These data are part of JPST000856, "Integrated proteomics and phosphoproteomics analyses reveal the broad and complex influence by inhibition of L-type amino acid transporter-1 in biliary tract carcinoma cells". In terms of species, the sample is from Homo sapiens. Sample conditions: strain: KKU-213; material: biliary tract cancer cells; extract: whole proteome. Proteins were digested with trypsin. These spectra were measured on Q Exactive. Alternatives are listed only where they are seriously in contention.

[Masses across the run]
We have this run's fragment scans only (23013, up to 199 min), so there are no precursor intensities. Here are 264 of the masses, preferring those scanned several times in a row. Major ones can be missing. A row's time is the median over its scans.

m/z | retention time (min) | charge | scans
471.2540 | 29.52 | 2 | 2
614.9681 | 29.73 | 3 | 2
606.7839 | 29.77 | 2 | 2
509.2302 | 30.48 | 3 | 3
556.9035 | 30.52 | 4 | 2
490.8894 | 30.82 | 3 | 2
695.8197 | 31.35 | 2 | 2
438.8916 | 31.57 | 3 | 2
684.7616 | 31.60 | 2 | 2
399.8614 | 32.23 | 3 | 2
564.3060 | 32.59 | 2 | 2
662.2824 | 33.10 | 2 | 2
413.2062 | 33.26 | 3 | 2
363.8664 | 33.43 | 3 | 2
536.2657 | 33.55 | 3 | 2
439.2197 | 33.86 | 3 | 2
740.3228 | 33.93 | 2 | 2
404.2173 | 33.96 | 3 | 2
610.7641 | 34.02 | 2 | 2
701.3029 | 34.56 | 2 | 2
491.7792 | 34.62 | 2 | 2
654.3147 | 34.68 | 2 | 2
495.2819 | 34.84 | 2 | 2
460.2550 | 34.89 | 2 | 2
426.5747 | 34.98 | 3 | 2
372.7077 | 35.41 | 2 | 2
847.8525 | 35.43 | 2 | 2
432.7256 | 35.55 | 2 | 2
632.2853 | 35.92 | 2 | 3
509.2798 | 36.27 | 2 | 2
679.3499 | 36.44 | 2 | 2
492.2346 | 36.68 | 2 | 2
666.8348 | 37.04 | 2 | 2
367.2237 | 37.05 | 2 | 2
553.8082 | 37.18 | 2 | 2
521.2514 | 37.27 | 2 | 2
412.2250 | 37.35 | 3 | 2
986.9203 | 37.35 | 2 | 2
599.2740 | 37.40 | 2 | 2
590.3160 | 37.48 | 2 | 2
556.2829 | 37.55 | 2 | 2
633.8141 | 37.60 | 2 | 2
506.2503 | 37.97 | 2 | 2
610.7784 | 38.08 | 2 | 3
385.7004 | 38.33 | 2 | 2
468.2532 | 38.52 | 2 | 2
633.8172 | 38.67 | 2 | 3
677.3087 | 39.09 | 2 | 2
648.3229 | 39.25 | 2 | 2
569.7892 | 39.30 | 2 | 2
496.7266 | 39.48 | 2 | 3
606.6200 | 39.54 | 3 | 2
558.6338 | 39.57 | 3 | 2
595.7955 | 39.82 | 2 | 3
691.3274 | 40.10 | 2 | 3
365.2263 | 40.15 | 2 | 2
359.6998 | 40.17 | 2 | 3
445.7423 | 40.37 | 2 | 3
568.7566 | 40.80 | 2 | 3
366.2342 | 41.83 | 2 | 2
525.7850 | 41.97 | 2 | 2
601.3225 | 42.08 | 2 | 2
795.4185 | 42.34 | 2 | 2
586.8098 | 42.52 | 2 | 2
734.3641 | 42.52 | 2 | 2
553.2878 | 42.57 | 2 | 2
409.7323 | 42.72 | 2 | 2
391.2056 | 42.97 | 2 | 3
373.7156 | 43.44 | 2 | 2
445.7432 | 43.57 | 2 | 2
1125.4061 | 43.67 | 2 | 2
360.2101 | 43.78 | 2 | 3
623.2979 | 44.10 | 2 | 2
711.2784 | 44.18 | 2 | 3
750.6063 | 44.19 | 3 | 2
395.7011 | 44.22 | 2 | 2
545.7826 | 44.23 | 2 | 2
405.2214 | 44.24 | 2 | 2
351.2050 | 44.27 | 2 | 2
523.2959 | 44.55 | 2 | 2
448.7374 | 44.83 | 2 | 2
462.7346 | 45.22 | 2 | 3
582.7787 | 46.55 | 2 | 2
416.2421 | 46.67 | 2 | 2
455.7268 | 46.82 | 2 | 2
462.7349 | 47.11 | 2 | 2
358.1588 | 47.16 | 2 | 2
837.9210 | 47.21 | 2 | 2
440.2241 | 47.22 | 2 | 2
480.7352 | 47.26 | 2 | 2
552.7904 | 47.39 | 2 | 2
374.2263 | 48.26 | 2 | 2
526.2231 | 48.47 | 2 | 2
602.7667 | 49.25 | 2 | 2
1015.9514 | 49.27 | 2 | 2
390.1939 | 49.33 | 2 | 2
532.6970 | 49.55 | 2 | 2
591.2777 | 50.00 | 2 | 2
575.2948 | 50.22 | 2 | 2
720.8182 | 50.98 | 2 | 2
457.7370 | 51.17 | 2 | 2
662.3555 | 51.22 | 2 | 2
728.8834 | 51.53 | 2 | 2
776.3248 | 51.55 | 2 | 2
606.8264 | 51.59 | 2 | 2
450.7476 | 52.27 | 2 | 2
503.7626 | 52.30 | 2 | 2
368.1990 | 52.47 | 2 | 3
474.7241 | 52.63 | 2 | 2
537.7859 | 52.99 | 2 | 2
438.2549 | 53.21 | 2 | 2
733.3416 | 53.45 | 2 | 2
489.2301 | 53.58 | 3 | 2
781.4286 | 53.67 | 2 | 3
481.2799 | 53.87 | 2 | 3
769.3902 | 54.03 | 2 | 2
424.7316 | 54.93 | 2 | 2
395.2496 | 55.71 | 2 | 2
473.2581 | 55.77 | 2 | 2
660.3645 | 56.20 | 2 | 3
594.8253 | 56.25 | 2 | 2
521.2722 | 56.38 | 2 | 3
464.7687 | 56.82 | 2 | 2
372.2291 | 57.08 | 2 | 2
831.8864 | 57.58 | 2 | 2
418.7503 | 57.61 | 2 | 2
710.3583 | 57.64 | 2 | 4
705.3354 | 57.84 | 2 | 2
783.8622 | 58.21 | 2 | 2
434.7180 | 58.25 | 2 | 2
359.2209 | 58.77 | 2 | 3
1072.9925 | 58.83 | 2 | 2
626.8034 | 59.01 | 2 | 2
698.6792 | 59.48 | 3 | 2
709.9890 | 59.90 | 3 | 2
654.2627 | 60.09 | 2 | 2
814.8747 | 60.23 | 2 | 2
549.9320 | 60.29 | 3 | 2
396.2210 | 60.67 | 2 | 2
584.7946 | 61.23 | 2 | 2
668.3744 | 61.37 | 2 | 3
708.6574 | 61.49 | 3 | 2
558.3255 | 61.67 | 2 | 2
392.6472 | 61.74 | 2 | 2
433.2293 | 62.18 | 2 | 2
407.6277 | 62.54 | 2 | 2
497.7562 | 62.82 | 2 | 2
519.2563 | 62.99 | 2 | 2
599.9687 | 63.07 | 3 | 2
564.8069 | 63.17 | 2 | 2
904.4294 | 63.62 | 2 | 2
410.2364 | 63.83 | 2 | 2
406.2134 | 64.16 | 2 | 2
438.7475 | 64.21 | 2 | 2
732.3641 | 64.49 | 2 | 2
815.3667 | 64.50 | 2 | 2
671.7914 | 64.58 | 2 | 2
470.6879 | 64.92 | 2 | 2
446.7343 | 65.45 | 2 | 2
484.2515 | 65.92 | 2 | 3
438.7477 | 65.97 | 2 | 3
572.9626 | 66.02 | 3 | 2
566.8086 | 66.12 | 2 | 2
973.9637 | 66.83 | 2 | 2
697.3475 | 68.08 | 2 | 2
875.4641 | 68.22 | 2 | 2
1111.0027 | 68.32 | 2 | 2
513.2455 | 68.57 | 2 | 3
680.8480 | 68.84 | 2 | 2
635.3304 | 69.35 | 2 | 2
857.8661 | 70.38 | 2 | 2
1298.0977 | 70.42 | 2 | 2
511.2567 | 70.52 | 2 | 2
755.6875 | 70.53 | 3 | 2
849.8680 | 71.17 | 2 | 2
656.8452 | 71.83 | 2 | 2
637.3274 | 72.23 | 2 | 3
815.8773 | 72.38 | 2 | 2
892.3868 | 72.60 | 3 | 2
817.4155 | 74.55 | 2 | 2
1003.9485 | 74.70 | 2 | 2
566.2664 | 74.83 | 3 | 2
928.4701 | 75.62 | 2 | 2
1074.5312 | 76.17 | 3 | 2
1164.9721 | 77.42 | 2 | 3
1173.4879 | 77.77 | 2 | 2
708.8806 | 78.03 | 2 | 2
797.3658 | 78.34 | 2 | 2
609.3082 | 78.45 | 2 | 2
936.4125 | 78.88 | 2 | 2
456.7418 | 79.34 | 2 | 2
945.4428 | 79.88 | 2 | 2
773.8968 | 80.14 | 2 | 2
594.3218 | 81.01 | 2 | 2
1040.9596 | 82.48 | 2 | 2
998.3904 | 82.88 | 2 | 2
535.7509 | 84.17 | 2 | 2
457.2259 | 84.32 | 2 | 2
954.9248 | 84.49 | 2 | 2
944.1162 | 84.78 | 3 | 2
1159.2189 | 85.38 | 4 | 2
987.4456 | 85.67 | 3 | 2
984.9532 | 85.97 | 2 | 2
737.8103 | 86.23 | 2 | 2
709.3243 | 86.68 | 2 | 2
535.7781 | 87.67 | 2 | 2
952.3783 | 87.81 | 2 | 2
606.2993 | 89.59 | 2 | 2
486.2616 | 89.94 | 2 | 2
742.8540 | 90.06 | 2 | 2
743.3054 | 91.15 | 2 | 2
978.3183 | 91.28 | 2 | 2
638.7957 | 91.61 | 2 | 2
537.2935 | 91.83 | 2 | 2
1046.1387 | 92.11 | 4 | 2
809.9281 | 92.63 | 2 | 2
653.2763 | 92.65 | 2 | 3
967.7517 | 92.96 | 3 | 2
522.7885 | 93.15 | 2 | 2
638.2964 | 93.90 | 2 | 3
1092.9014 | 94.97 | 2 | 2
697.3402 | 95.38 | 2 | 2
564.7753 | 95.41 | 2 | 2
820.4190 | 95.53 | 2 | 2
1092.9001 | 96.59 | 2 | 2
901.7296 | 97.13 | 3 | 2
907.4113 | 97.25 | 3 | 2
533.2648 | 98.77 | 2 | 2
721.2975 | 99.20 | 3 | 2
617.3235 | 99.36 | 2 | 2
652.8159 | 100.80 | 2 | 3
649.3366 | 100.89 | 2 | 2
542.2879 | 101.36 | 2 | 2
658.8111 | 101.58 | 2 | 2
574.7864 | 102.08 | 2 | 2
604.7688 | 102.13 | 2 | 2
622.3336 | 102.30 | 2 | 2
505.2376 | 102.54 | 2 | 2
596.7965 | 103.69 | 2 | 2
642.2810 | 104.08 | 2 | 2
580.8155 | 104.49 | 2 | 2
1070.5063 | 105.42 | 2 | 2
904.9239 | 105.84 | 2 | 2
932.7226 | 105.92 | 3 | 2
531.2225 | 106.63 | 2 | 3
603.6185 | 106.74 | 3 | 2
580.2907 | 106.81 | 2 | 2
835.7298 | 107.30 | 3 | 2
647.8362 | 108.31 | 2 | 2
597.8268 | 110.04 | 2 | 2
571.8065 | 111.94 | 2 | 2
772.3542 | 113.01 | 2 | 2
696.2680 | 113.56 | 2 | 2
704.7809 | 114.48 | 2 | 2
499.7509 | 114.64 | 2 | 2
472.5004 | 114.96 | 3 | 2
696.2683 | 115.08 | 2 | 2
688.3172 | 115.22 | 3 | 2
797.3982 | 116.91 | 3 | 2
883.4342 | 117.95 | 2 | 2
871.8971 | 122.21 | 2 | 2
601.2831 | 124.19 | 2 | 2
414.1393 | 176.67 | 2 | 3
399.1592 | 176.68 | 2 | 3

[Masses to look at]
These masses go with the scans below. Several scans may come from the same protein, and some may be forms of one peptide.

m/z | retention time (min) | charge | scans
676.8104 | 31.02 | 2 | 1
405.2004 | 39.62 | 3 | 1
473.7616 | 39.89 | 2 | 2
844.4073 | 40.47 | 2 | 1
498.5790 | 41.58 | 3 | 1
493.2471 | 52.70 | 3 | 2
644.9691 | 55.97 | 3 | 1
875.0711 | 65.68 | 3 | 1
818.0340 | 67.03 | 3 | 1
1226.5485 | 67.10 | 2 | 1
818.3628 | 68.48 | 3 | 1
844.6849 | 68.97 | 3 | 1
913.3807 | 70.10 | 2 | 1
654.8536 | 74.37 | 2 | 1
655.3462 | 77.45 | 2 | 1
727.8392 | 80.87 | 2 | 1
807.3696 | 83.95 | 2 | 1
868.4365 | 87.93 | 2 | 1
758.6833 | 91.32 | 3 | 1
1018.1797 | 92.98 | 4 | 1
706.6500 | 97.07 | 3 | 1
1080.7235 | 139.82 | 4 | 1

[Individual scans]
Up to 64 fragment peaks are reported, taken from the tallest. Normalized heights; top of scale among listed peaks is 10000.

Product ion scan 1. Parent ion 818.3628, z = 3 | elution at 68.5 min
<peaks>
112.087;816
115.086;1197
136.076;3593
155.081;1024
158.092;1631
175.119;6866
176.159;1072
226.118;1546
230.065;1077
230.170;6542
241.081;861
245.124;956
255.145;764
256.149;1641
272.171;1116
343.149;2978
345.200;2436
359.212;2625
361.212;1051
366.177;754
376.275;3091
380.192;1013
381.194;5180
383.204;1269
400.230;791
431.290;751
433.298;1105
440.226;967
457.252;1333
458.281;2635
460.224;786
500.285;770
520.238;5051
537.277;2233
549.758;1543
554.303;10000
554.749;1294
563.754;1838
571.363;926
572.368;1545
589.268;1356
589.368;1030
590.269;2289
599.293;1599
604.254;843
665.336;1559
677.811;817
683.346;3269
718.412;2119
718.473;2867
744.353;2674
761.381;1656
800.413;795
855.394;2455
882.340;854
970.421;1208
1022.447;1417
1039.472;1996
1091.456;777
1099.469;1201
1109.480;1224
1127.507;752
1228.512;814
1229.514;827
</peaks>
Likeliest peptide: [+229.1629]-MREDYDSVEQ[+0.9840]DGDEPGPQR
Match confidence: fairly high, 95%
Protein: RNA-binding protein 8A (RBM8A, Q9Y5S9)
Annotation:
112.087 imm(R-NH3)
136.076 imm(Y)
155.081 internal PG
158.092 y1-NH3
175.119 y1
226.118 internal PQ
230.170 whole tag
361.212 b1
380.192 internal PGPQ
381.194 b4(2+)
383.204 y3-NH3
400.230 y3
440.226 y4-NH3
457.252 y4
500.285 b2-NH3
520.238 b6(2+)
537.277 y5-NH3
554.303 y5
554.749 b7-H2O(2+)
563.754 b7(2+)
665.336 y6-H2O
677.811 b9(2+)
683.346 y6
744.353 b4-NH3
761.381 b4
855.394 y8
970.421 y9
1022.447 b6-NH3
1039.472 b6
1099.469 y10
1109.480 b7-NH3
1228.512 y11
1229.514 y11+i

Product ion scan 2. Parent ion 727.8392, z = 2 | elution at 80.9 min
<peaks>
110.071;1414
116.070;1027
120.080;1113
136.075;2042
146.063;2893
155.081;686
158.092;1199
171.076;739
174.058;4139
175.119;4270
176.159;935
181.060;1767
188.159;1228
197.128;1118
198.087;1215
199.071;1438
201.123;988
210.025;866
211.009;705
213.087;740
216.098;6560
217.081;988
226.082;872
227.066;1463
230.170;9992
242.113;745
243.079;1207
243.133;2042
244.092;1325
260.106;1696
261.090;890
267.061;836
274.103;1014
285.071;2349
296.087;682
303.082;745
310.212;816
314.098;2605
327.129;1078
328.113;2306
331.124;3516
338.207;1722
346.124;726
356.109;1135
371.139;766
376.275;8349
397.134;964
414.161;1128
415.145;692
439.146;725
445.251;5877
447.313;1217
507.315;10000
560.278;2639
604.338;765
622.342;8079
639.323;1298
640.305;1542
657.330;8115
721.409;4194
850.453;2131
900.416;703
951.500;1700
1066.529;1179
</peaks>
Likeliest peptide: [+42.0106]-MSQDTEVDMK[+229.1629]
Match confidence: high, 99%
Protein: Amino acid transporter heavy chain SLC3A2 (SLC3A2, P08195)
Annotation:
146.063 a1
174.058 b1
230.170 whole tag
243.079 b2-H2O
261.090 b2
328.113 internal DTE-H2O
331.124 internal SQD
346.124 internal DTE
371.139 b3-H2O
376.275 y1
507.315 y2
622.342 y3
721.409 y4
850.453 y5
951.500 y6
1066.529 y7

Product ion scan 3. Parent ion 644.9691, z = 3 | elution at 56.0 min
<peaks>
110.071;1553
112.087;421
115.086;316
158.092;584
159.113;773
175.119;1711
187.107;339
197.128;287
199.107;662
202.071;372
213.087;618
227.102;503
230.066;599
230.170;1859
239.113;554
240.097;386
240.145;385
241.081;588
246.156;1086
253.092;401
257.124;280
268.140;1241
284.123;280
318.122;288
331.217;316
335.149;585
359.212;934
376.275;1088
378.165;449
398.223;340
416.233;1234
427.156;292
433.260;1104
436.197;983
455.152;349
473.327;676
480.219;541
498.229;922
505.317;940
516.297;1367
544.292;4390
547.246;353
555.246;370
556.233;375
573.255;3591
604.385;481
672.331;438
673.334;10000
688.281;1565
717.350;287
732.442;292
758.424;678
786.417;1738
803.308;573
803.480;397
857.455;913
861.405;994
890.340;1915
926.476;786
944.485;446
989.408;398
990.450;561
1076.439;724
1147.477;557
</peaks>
Likeliest peptide: [+229.1629]-EGQEIASVSDDHTC[+57.0215]R
Match confidence: high, 99%
Protein: Nucleoporin Nup37 (NUP37, Q8NFH4)
Annotation:
110.071 imm(H)
112.087 imm(R-NH3)
158.092 y1-NH3
159.113 internal SV-CO
175.119 y1
187.107 internal SV
230.170 whole tag
239.113 internal HT
253.092 internal DH
318.122 y2-NH3
331.217 a1
335.149 y2
359.212 b1
398.223 b2-H2O
416.233 b2
436.197 y3
455.152 internal SDDH
516.297 a3
544.292 b3
555.246 y4-H2O
556.233 y4-NH3
573.255 y4
673.334 b4
688.281 y5
758.424 a5
786.417 b5
803.308 y6
857.455 b6
890.340 y7
926.476 b7-H2O
944.485 b7
989.408 y8
1076.439 y9
1147.477 y10

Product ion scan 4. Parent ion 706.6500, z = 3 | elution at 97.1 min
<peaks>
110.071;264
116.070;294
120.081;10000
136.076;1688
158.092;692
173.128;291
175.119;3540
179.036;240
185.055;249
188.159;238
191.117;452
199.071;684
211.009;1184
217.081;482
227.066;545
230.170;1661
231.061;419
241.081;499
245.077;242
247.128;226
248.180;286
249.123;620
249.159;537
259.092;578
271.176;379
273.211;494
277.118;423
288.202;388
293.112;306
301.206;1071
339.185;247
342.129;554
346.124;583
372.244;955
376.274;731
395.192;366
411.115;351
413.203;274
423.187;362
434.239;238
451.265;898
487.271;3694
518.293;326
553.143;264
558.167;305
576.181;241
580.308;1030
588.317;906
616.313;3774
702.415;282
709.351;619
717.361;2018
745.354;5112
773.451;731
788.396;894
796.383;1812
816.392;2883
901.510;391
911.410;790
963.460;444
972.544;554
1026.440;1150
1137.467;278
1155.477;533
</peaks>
Likeliest peptide: [+229.1629]-AADEEAFEDN[+0.9840]SEEYIR
Match confidence: high, 99%
Protein: Exportin-2 (CSE1L, P55060)
Annotation:
120.081 imm(F)
136.076 imm(Y)
158.092 y1-NH3
175.119 y1
199.071 internal SE-H2O
217.081 internal SE
227.066 internal DE-H2O
230.170 whole tag
231.061 internal DN[+0.9840]
241.081 internal EE-H2O
245.077 internal DE
249.123 internal FE-CO
259.092 internal EE
271.176 y2-NH3
273.211 a1
277.118 internal FE
288.202 y2
293.112 internal EY
301.206 b1
346.124 internal SEE
372.244 b2
434.239 y3-NH3
451.265 y3
487.271 b3
580.308 y4
588.317 a4
616.313 b4
709.351 y5
717.361 a5
745.354 b5
788.396 a6
796.383 y6
816.392 b6
911.410 y7
963.460 b7
1026.440 y8
1137.467 y9-H2O
1155.477 y9

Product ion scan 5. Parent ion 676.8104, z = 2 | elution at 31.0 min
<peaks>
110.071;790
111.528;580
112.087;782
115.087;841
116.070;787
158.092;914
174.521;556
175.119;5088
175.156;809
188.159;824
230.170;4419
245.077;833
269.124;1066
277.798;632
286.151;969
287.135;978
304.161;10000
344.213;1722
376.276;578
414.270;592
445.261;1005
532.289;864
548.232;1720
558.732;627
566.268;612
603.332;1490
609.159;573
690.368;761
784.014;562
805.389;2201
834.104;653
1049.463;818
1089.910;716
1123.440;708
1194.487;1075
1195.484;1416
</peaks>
Likeliest peptide: [+229.1629]-NTSASDEDER
Match confidence: high, 99%
Protein: Leucine-rich repeat flightless-interacting protein 1 (LRRFIP1, Q32MZ4)
Annotation:
112.087 imm(R-NH3)
158.092 y1-NH3
175.119 y1
230.170 whole tag
245.077 internal DE
286.151 y2-H2O
287.135 y2-NH3
304.161 y2
344.213 b1
445.261 b2
532.289 b3
548.232 y4
603.332 b4
690.368 b5
805.389 b6
1049.463 b8

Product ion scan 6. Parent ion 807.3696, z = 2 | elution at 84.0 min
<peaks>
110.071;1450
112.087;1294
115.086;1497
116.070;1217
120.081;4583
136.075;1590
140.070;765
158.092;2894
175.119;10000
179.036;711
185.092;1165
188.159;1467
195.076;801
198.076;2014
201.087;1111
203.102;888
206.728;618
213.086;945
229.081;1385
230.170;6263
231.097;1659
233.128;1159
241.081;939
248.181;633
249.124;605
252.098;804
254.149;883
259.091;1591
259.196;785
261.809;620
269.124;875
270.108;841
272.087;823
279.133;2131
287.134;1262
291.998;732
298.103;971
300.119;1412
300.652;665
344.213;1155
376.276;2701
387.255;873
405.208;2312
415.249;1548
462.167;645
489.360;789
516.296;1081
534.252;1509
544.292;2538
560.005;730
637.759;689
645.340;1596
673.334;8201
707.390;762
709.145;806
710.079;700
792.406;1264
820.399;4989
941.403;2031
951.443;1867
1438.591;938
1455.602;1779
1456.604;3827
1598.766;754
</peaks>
Likeliest peptide: [+229.1629]-GGAEQ[+0.9840]FMEETER
Match confidence: high, 99%
Protein: T-complex protein 1 subunit eta (CCT7, Q99832)
Annotation:
112.087 imm(R-NH3)
120.081 imm(F)
158.092 y1-NH3
175.119 y1
201.087 internal AE
203.102 internal ET-CO
213.086 internal ET-H2O
230.170 whole tag
231.097 internal ET
241.081 internal EQ[+0.9840]-H2O
259.091 internal EQ[+0.9840]
259.196 a1
287.134 y2-NH3
344.213 b2
387.255 a3
405.208 y3
415.249 b3
516.296 a4
534.252 y4
544.292 b4
645.340 a5
673.334 b5
792.406 a6
820.399 b6
941.403 y7
951.443 b7

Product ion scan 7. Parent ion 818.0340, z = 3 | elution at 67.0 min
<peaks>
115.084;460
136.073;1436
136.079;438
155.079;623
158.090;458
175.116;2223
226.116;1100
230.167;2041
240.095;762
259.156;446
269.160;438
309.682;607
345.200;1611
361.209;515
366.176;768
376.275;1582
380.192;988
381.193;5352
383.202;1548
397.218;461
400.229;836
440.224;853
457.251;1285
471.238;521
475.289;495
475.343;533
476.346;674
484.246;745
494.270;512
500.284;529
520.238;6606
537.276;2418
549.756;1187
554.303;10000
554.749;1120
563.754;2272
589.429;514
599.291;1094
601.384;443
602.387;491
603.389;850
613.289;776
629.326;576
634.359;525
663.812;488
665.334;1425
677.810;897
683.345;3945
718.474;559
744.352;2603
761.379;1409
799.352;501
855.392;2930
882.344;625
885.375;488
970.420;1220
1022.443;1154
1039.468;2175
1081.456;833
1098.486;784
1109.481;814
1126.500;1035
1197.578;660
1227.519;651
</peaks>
Against scan 1, the neutral mass is about 0.99 Da lighter. Recurring here: that scan's b9(2+), y1, y3, y4, y5, y6, y8 and y9. Moved by the same mass: that scan's y10 to 1098.486, y11 to 1227.519.
Likeliest peptide: [+229.1629]-MREDYDSVEQDGDEPGPQR
Match confidence: high, 99%
Protein: RNA-binding protein 8A (RBM8A, Q9Y5S9)
Annotation:
136.073 imm(Y)
158.090 y1-NH3
175.116 y1
226.116 internal PQ
230.167 whole tag
259.156 b2(2+)
361.209 b1
380.192 internal PGPQ
381.193 b4(2+)
383.202 y3-NH3
400.229 y3
440.224 y4-NH3
457.251 y4
500.284 b2-NH3
520.238 b6(2+)
537.276 y5-NH3
554.303 y5
554.749 b7-H2O(2+)
563.754 b7(2+)
613.289 b8(2+)
629.326 b3-NH3
665.334 y6-H2O
677.810 b9(2+)
683.345 y6
744.352 b4-NH3
761.379 b4
799.352 b11(2+)
855.392 y8
885.375 b13(2+)
970.420 y9
1022.443 b6-NH3
1039.468 b6
1081.456 y10-NH3
1098.486 y10
1109.481 b7-NH3
1126.500 b7
1227.519 y11

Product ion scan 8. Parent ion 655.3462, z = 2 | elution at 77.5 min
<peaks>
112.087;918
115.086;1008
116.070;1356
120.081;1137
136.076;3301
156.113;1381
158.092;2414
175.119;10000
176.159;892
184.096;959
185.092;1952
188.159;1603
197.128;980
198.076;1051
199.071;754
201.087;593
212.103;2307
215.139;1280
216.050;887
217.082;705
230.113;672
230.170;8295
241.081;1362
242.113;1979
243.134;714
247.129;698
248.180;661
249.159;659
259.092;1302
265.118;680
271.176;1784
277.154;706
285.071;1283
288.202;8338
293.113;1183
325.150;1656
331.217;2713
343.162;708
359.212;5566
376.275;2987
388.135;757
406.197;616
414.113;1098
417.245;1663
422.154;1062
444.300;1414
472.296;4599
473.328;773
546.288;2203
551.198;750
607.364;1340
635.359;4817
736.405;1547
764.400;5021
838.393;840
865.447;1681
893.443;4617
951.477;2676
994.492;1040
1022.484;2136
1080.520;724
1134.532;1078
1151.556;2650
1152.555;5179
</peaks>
Likeliest peptide: [+229.1629]-Q[+0.9840]LYEEEIR
Match confidence: high, 99%
Protein: Keratin, type II cytoskeletal 8 (KRT8, P05787) (or a close relative)
Annotation:
112.087 imm(R-NH3)
136.076 imm(Y)
158.092 y1-NH3
175.119 y1
215.139 internal EI-CO
230.170 whole tag
241.081 internal EE-H2O
243.134 internal EI
249.159 internal LY-CO
259.092 internal EE
265.118 internal YE-CO
271.176 y2-NH3
277.154 internal LY
288.202 y2
293.113 internal YE
331.217 a1
359.212 b1
388.135 internal EEE
406.197 internal LYE
417.245 y3
422.154 internal YEE
444.300 a2
472.296 b2
546.288 y4
551.198 internal YEEE
607.364 a3
635.359 b3
736.405 a4
764.400 b4
838.393 y6
865.447 a5
893.443 b5
951.477 y7
994.492 a6
1022.484 b6

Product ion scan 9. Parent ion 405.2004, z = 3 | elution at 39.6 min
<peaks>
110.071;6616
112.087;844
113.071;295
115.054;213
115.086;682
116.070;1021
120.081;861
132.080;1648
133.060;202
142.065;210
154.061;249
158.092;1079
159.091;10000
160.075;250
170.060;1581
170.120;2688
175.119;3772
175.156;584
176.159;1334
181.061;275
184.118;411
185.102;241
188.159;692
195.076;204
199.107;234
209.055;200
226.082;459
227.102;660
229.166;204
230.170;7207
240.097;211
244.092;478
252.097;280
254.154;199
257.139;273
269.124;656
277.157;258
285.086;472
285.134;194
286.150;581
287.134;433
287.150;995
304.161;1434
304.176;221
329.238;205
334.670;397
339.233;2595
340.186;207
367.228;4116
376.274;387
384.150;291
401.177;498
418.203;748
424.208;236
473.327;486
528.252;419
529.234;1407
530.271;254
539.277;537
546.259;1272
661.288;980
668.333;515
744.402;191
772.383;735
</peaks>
Likeliest peptide: [+229.1629]-HWDQNER
Match confidence: high, 99%
Protein: Amino acid transporter heavy chain SLC3A2 (SLC3A2, P08195)
Annotation:
110.071 imm(H)
112.087 imm(R-NH3)
158.092 y1-NH3
159.091 imm(W)
175.119 y1
184.118 b1(2+)
230.170 whole tag
244.092 internal DQ
277.157 b2(2+)
286.150 y2-H2O
287.134 y2-NH3
304.161 y2
334.670 b3(2+)
339.233 a1
367.228 b1
401.177 y3-NH3
418.203 y3
528.252 y4-H2O
529.234 y4-NH3
546.259 y4
661.288 y5
668.333 b3

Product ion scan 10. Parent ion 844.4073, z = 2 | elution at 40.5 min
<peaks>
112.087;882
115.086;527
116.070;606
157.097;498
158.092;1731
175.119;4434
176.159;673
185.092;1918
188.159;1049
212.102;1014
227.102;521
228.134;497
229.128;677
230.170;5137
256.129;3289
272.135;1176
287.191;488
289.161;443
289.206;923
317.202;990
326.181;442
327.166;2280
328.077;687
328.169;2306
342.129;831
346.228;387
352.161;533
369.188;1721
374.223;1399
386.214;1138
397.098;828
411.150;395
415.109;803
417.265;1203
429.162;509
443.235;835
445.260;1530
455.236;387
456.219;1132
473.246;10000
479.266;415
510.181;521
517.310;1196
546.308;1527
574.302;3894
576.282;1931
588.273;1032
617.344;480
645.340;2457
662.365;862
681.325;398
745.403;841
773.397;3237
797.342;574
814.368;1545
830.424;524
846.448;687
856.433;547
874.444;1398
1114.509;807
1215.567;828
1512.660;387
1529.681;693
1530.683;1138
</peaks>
Likeliest peptide: [+229.1629]-SGAEAQTPEDSPNR
Match confidence: high, 99%
Protein: Trans-Golgi network integral membrane protein 2 (TGOLN2, O43493)
Annotation:
112.087 imm(R-NH3)
157.097 internal SP-CO
158.092 y1-NH3
175.119 y1
185.092 internal SP
212.102 internal PN
227.102 internal PE
230.170 whole tag
272.135 y2-NH3
289.161 y2
289.206 a1
317.202 b1
327.166 internal QTP
342.129 internal PED
346.228 a2
369.188 y3-NH3
374.223 b2
386.214 y3
417.265 a3
429.162 internal PEDS
445.260 b3
455.236 y4-H2O
456.219 y4-NH3
473.246 y4
546.308 a4
574.302 b4
588.273 y5
617.344 a5
645.340 b5
745.403 a6
773.397 b6
797.342 y7-NH3
814.368 y7
846.448 a7
856.433 b7-H2O
874.444 b7
1114.509 y10
1215.567 b10

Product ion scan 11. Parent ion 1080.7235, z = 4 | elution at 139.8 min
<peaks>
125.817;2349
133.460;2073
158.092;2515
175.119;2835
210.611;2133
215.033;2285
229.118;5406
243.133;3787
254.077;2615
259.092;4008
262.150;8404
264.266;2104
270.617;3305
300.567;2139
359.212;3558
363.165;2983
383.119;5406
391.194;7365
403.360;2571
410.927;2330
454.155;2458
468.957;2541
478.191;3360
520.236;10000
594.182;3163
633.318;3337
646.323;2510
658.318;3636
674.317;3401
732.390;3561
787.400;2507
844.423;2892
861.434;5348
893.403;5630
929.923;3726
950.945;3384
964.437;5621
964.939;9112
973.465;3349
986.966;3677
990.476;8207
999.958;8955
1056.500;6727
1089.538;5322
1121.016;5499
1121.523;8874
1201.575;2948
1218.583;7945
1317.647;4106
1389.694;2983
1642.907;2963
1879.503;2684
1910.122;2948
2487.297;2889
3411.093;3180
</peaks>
Likeliest peptide: [+229.1629]-EGEELGEGERPEEDAAALELS[+79.9663]S[+79.9663]DEAVEVEEVIEESR
Match confidence: high, 99%
Protein: Caveolae-associated protein 1 (CAVIN1, Q6NZI2)
Annotation:
158.092 y1-NH3
175.119 y1
229.118 internal VE
243.133 internal EL
259.092 internal EE
262.150 y2
359.212 b1
391.194 y3
520.236 y4
633.318 y5
646.323 a4
658.318 b10(2+)
674.317 b4
732.390 y6
787.400 b5
844.423 b6
861.434 y7
893.403 b14(2+)
964.437 b16(2+)
964.939 b16(2+)+i
973.465 b7
990.476 y8
999.958 b17(2+)
1056.500 b18(2+)
1089.538 y9
1121.016 b19(2+)
1121.523 b19(2+)+i
1218.583 y10
1317.647 y11

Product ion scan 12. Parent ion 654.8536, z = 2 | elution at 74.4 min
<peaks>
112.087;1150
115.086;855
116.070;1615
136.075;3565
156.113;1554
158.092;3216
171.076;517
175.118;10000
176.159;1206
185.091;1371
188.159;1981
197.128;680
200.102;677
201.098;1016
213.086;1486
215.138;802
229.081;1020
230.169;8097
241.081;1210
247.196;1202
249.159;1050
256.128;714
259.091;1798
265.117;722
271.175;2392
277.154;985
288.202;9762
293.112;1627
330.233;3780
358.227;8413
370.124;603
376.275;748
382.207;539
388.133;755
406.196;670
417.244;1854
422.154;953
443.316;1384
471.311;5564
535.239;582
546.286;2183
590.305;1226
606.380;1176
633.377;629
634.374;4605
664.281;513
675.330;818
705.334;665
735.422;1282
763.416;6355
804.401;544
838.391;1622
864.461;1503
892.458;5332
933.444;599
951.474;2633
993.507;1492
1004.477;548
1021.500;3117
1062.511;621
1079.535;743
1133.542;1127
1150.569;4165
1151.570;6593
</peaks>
Relative to scan 8, this peptide measures about 0.99 Da lighter. The peaks in common include scan 8's y1, y2, y3, y4, y6 and y7. Shifted by that mass: that scan's b1 to 358.227, b2 to 471.311, b3 to 634.374, b4 to 763.416, b5 to 892.458.
Likeliest peptide: [+229.1629]-QLYEEEIR
Match confidence: high, 99%
Protein: Keratin, type II cytoskeletal 8 (KRT8, P05787) (or a close relative)
Annotation:
112.087 imm(R-NH3)
136.075 imm(Y)
158.092 y1-NH3
175.118 y1
230.169 whole tag
241.081 internal EE-H2O
249.159 internal LY-CO
259.091 internal EE
265.117 internal YE-CO
271.175 y2-NH3
277.154 internal LY
288.202 y2
293.112 internal YE
330.233 a1
358.227 b1
370.124 internal EEE-H2O
388.133 internal EEE
406.196 internal LYE
417.244 y3
422.154 internal YEE
443.316 a2
471.311 b2
535.239 internal LYEE
546.286 y4
606.380 a3
634.374 b3
675.330 y5
735.422 a4
763.416 b4
838.391 y6
864.461 a5
892.458 b5
951.474 y7
993.507 a6
1004.477 b6-NH3
1021.500 b6

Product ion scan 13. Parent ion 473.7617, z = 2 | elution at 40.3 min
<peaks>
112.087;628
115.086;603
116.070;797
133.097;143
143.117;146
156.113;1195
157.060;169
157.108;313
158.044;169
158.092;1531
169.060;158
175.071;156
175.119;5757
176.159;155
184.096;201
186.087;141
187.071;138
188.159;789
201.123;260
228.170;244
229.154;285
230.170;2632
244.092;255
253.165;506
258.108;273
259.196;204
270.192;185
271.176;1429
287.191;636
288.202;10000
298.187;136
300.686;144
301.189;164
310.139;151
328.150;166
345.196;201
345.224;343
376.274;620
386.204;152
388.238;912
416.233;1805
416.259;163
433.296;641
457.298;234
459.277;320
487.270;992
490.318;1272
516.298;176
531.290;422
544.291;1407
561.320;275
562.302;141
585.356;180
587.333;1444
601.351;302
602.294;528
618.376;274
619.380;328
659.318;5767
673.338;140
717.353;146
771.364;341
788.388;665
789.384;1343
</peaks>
Likeliest peptide: [+229.1629]-GEAGDLR
Match confidence: medium, 75%
Alternative assignments: anything else [very low, 25%]
Protein: Caveolae-associated protein 1 (CAVIN1, Q6NZI2), if the peptide is right
Annotation:
112.087 imm(R-NH3)
157.108 y1-H2O
158.092 y1-NH3
175.119 y1
230.170 whole tag
244.092 internal AGD
258.108 internal EAG
259.196 a1
270.192 y2-H2O
271.176 y2-NH3
287.191 b1
288.202 y2
386.204 y3-NH3
388.238 a2
416.233 b2
459.277 a3
487.270 b3
516.298 a4
531.290 y5
544.291 b4
659.318 b5

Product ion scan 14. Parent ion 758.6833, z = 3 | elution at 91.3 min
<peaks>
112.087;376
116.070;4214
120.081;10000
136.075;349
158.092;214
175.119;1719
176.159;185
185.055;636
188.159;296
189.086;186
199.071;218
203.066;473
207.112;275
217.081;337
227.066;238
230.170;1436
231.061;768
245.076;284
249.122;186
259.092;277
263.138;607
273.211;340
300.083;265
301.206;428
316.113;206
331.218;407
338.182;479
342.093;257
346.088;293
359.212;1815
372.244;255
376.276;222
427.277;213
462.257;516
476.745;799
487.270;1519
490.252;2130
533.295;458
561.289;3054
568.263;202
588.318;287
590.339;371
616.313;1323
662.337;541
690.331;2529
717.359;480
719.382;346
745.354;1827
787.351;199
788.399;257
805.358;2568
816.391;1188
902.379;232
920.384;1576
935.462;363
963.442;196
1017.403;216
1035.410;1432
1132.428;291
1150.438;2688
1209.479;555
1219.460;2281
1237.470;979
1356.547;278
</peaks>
Against scan 4, this peptide measures about 156.10 Da heavier. The peaks in common include that scan's b1, b2, b3, b4, b5, b6 and y1.
Likeliest peptide: [+229.1629]-AADEEAFEDN[+0.9840]SEEYIRR
Match confidence: fairly high, 95%
Protein: Exportin-2 (CSE1L, P55060)
Annotation:
112.087 imm(R-NH3)
120.081 imm(F)
136.075 imm(Y)
158.092 y1-NH3
175.119 y1
230.170 whole tag
273.211 a1
301.206 b1
316.113 internal ADE
331.218 y2
372.244 b2
427.277 y3-NH3
476.745 y7(2+)
487.270 b3
588.318 a4
590.339 y4-NH3
616.313 b4
717.359 a5
719.382 y5-NH3
745.354 b5
788.399 a6
816.391 b6
935.462 y7-NH3

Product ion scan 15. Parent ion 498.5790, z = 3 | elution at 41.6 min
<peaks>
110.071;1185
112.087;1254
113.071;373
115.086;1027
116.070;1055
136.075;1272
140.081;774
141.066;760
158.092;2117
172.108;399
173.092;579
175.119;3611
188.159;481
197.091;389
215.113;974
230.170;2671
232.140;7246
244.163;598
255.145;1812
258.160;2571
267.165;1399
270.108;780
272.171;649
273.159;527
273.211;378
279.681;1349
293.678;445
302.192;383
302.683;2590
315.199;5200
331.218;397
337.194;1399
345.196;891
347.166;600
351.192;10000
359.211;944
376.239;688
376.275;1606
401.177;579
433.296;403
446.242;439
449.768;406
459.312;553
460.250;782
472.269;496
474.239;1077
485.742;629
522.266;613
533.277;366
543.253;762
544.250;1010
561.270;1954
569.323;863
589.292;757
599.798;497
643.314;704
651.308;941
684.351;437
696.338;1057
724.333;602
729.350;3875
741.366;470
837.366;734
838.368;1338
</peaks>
Likeliest peptide: [+229.1629]-ERAN[+0.9840]GM[+15.9949]ELDGR
Match confidence: fairly high, 90%
Protein: Transformer-2 protein homolog alpha (TRA2A, Q13595) (or a close relative)
Annotation:
112.087 imm(R-NH3)
158.092 y1-NH3
175.119 y1
215.113 y2-NH3
230.170 whole tag
232.140 y2
258.160 b2(2+)
293.678 b3(2+)
331.218 a1
347.166 y3
351.192 b4(2+)
359.211 b1
460.250 y4
569.323 b3-NH3
589.292 y5
684.351 b4-NH3
729.350 y7-CH4SO
741.366 b5-NH3

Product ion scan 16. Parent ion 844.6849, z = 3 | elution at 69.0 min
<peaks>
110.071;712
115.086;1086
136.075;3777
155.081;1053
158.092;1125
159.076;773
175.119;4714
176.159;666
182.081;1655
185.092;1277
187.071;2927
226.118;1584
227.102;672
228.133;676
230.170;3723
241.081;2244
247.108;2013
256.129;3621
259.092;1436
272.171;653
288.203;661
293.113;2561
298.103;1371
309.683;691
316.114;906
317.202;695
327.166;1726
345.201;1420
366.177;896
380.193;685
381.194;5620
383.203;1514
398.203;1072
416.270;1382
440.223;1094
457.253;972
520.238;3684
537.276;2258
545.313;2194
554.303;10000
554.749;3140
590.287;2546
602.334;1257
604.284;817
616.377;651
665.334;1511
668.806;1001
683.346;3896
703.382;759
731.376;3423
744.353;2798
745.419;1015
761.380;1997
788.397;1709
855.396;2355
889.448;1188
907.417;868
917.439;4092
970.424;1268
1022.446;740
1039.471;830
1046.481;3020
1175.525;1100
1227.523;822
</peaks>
Against scan 7, this peptide measures about 79.95 Da heavier. The peaks in common include scan 7's b6(2+), y1, y4, y5, y6, y8, y9 and y11.
Likeliest peptide: [+229.1629]-MREDYDS[+79.9663]VEQDGDEPGPQR
Match confidence: fairly high, 90%
Protein: RNA-binding protein 8A (RBM8A, Q9Y5S9)
Annotation:
136.075 imm(Y)
155.081 internal PG
158.092 y1-NH3
175.119 y1
226.118 internal PQ
227.102 internal EP
230.170 whole tag
380.193 internal PGPQ
381.194 b4(2+)
383.203 y3-NH3
440.223 y4-NH3
457.253 y4
520.238 b6(2+)
537.276 y5-NH3
554.303 y5
554.749 b7-H3PO4(2+)
604.284 b8-H3PO4(2+)
665.334 y6-H2O
668.806 b9-H3PO4(2+)
683.346 y6
744.353 b4-NH3
761.380 b4
855.396 y8
907.417 b5-NH3
970.424 y9
1022.446 b6-NH3
1039.471 b6
1227.523 y11

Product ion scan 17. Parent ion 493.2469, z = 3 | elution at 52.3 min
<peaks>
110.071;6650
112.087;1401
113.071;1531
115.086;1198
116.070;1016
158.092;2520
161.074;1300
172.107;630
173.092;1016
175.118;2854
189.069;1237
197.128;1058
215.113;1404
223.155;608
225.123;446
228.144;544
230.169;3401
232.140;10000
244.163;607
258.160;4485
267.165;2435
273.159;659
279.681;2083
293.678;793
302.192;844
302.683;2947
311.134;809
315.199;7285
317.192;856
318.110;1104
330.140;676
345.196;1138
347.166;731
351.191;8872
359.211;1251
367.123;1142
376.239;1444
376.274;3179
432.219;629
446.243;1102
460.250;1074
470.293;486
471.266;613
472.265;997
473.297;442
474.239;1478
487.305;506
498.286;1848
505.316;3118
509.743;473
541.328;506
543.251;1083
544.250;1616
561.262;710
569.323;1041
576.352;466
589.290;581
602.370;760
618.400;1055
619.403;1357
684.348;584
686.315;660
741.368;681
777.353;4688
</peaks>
Against scan 15, the neutral mass is about 16.00 Da lighter. The peaks in common include that scan's b2(2+), b3(2+), b4(2+), y1, y2, y3, y4 and y5.
Likeliest peptide: [+229.1629]-ERAN[+0.9840]GMELDGR
Match confidence: high, 98%
Protein: Transformer-2 protein homolog alpha (TRA2A, Q13595) (or a close relative)
Annotation:
112.087 imm(R-NH3)
158.092 y1-NH3
161.074 internal GM-CO
175.118 y1
189.069 internal GM
215.113 y2-NH3
228.144 internal RA
230.169 whole tag
232.140 y2
258.160 b2(2+)
293.678 b3(2+)
318.110 internal GME
330.140 y3-NH3
347.166 y3
351.191 b4(2+)
359.211 b1
460.250 y4
498.286 b2-NH3
509.743 b7(2+)
569.323 b3-NH3
589.290 y5
684.348 b4-NH3
741.368 b5-NH3
777.353 y7

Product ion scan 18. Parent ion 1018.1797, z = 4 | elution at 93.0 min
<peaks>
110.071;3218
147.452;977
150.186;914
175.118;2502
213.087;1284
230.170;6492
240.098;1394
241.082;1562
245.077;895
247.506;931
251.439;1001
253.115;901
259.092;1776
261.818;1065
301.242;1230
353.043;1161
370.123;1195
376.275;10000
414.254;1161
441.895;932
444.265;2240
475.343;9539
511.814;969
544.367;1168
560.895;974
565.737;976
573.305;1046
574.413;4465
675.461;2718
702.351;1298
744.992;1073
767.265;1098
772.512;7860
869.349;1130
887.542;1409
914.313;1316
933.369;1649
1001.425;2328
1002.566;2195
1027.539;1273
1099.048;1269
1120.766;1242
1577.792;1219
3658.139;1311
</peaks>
Likeliest peptide: [+229.1629]-VDEEDS[+79.9663]DEESHHDEMSEQEEELEDDPTVVK[+229.1629] picked at isotope +1
Match confidence: fairly high, 85%
Alternative assignments: anything else [very low, 15%]
Protein: Mitochondrial transcription rescue factor 1 (MTRES1, Q9P0P8)
Annotation:
110.071 imm(H)
213.087 internal DP
230.170 whole tag
241.082 internal EE-H2O
245.077 internal DE
259.092 internal EE
301.242 a1
376.275 y1
444.265 b2
475.343 y2
573.305 b3
574.413 y3
675.461 y4
702.351 b4
772.512 y5
887.542 y6
1001.425 b7-H3PO4
1002.566 y7

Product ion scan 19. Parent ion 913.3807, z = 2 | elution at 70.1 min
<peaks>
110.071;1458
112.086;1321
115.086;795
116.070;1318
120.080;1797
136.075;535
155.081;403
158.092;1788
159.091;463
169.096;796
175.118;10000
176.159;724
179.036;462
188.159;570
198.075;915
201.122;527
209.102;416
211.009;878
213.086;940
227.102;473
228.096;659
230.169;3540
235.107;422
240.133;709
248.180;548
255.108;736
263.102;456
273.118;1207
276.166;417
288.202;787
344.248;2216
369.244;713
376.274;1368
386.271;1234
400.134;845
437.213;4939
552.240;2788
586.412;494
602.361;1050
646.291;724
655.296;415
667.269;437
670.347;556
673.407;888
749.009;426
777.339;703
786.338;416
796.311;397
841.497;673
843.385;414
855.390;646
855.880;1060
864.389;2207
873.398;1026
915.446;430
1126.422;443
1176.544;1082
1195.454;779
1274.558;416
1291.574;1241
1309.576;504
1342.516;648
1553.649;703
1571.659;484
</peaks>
Likeliest peptide: [+229.1629]-RFS[+79.9663]SGGEEDDFDR
Match confidence: fairly high, 95%
Protein: Actin-binding LIM protein 3 (ABLIM3, O94929)
Annotation:
112.086 imm(R-NH3)
120.080 imm(F)
158.092 y1-NH3
175.118 y1
230.169 whole tag
235.107 internal DF-CO
263.102 internal DF
273.118 y2-NH3
386.271 b1
437.213 y3
552.240 y4
602.361 b3-H3PO4
646.291 b10-H3PO4(2+)
667.269 y5
777.339 b12-H3PO4(2+)
796.311 y6
864.389 parent-H3PO4(2+)
1126.422 y10
1176.544 b9-H3PO4
1195.454 y11-H3PO4
1291.574 b10-H3PO4
1342.516 y12-H3PO4

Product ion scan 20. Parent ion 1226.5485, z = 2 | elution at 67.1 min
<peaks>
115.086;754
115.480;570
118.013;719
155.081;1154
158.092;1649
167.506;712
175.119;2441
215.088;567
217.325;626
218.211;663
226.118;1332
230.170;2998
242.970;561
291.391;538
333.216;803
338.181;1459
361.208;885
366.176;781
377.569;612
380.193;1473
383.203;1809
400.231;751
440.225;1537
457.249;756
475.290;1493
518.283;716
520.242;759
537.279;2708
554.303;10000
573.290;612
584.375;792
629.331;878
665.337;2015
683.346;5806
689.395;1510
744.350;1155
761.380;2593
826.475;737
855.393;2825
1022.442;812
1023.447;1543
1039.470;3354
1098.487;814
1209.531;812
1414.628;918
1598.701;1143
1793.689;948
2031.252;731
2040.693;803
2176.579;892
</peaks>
Same neutral mass as scan 7, at another charge and at about the same time. Recurring here: scan 7's b6, y1, y3, y4, y5, y6, y8 and y10.
Likeliest peptide: [+229.1629]-MREDYDSVEQDGDEPGPQR
Match confidence: high, 99%
Protein: RNA-binding protein 8A (RBM8A, Q9Y5S9)
Annotation:
155.081 internal PG
158.092 y1-NH3
175.119 y1
226.118 internal PQ
230.170 whole tag
333.216 a1
361.208 b1
380.193 internal PGPQ
383.203 y3-NH3
400.231 y3
440.225 y4-NH3
457.249 y4
537.279 y5-NH3
554.303 y5
629.331 b3-NH3
665.337 y6-H2O
683.346 y6
744.350 b4-NH3
761.380 b4
855.393 y8
1022.442 b6-NH3
1039.470 b6
1098.487 y10

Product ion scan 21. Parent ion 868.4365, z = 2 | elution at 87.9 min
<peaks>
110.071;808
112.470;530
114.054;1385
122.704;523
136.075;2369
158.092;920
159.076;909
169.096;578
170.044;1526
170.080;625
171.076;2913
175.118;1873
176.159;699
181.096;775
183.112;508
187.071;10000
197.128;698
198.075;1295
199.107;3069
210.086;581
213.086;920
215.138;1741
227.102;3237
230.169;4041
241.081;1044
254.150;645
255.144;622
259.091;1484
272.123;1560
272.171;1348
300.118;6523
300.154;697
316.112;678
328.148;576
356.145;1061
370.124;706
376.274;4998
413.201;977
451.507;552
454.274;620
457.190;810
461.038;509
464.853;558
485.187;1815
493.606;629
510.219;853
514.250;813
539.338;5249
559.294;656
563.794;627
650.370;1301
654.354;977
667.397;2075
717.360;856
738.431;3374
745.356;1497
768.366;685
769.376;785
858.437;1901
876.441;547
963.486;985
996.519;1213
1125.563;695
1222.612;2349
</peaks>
Likeliest peptide: [+42.0106]-AGELTPEEEAQYK[+229.1629]
Match confidence: high, 99%
Protein: Calmodulin-like protein 5 (CALML5, Q9NZT1), a common contaminant
Annotation:
114.054 b1
136.075 imm(Y)
171.076 b2
230.169 whole tag
272.123 a3
300.118 b3
300.154 internal GEL
328.148 internal TPE
356.145 internal PEE
376.274 y1
413.201 b4
457.190 internal TPEE
485.187 internal PEEE
514.250 b5
539.338 y2
650.370 y3-NH3
667.397 y3
738.431 y4
996.519 y6
1125.563 y7
1222.612 y8

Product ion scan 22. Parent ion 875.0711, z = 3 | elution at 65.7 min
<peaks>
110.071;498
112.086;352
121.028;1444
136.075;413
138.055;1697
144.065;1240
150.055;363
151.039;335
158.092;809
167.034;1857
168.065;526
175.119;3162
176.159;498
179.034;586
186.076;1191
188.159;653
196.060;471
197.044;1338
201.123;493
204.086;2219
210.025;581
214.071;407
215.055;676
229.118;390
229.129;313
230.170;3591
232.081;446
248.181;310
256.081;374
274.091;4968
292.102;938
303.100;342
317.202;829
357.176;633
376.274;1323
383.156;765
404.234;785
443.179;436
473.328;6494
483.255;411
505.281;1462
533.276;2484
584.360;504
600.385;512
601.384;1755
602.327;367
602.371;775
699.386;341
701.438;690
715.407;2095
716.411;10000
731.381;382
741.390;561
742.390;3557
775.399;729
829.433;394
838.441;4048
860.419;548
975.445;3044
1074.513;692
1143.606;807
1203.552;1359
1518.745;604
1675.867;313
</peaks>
Likeliest peptide: [+229.1629]-SSEPTEDVEPK[+229.1629] plus O-linked sugar of composition HexNAc1Hex1NeuAc2 (+947.323 Da), site not determined
Match confidence: fairly high, 90%
Protein: Trans-Golgi network integral membrane protein 2 (TGOLN2, O43493)
Annotation:
138.055 ox HexNAc fragment
144.065 ox HexNAc fragment
168.065 ox HexNAc-2H2O
186.076 ox HexNAc-H2O
201.123 internal VE-CO
204.086 ox HexNAc
229.118 internal VE
230.170 whole tag
274.091 ox NeuAc-H2O
292.102 ox NeuAc
317.202 b1
376.274 y1
404.234 b2
443.179 internal PTED
473.328 y2
505.281 a3
533.276 b3
584.360 y3-H2O
602.371 y3
701.438 y4
731.381 b5
838.441 Y0(2+)
860.419 b6
975.445 b7
1074.513 b8
1143.606 y8
1203.552 b9
1675.867 Y0

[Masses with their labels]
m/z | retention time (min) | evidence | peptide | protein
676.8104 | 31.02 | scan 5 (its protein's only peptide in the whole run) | [+229.1629]-NTSASDEDER | LRRFIP1 (rests on one peptide)
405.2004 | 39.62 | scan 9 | [+229.1629]-HWDQNER | SLC3A2
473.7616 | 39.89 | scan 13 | [+229.1629]-GEAGDLR (uncertain) | CAVIN1, if the peptide is right
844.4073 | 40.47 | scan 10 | [+229.1629]-SGAEAQTPEDSPNR | TGOLN2
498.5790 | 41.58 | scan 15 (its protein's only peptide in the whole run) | [+229.1629]-ERAN[+0.9840]GM[+15.9949]ELDGR | TRA2A (or a close relative) (rests on one peptide)
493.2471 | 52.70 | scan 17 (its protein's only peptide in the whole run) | [+229.1629]-ERAN[+0.9840]GMELDGR | TRA2A (or a close relative) (rests on one peptide)
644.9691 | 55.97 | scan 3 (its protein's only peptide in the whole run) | [+229.1629]-EGQEIASVSDDHTC[+57.0215]R | NUP37 (rests on one peptide)
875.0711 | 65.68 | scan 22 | [+229.1629]-SSEPTEDVEPK[+229.1629] with O-linked sugar of composition HexNAc1Hex1NeuAc2 (+947.323 Da); the site is not settled | TGOLN2
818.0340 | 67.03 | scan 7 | [+229.1629]-MREDYDSVEQDGDEPGPQR | RBM8A
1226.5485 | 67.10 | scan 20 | [+229.1629]-MREDYDSVEQDGDEPGPQR | RBM8A
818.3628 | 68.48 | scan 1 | [+229.1629]-MREDYDSVEQ[+0.9840]DGDEPGPQR | RBM8A
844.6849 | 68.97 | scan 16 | [+229.1629]-MREDYDS[+79.9663]VEQDGDEPGPQR | RBM8A
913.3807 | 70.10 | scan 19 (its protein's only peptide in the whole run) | [+229.1629]-RFS[+79.9663]SGGEEDDFDR | ABLIM3 (rests on one peptide)
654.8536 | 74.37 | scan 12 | [+229.1629]-QLYEEEIR | KRT8 (or a close relative)
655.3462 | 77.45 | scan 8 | [+229.1629]-Q[+0.9840]LYEEEIR | KRT8 (or a close relative)
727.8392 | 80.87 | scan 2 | [+42.0106]-MSQDTEVDMK[+229.1629] | SLC3A2
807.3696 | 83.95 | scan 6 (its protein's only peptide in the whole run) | [+229.1629]-GGAEQ[+0.9840]FMEETER | CCT7 (rests on one peptide)
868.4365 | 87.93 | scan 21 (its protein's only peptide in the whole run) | [+42.0106]-AGELTPEEEAQYK[+229.1629] | CALML5, a contaminant (rests on one peptide)
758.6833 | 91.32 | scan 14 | [+229.1629]-AADEEAFEDN[+0.9840]SEEYIRR | CSE1L
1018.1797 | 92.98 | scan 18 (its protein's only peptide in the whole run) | [+229.1629]-VDEEDS[+79.9663]DEESHHDEMSEQEEELEDDPTVVK[+229.1629] picked at isotope +1 | MTRES1 (rests on one peptide)
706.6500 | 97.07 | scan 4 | [+229.1629]-AADEEAFEDN[+0.9840]SEEYIR | CSE1L
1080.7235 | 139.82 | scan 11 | [+229.1629]-EGEELGEGERPEEDAAALELS[+79.9663]S[+79.9663]DEAVEVEEVIEESR | CAVIN1

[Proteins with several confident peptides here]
- Scans 2 and 9: 2 peptides of Amino acid transporter heavy chain SLC3A2 (SLC3A2, P08195). These scans cover residues 102-111 and 556-562 of its 630 residues.
- Scans 4 and 14: 2 peptides of Exportin-2 (CSE1L, P55060). These scans cover residues 356-372 of its 971 residues.
- Scans 10 and 22: 2 peptides of Trans-Golgi network integral membrane protein 2 (TGOLN2, O43493). These scans cover residues 140-153 and 314-324 of its 437 residues.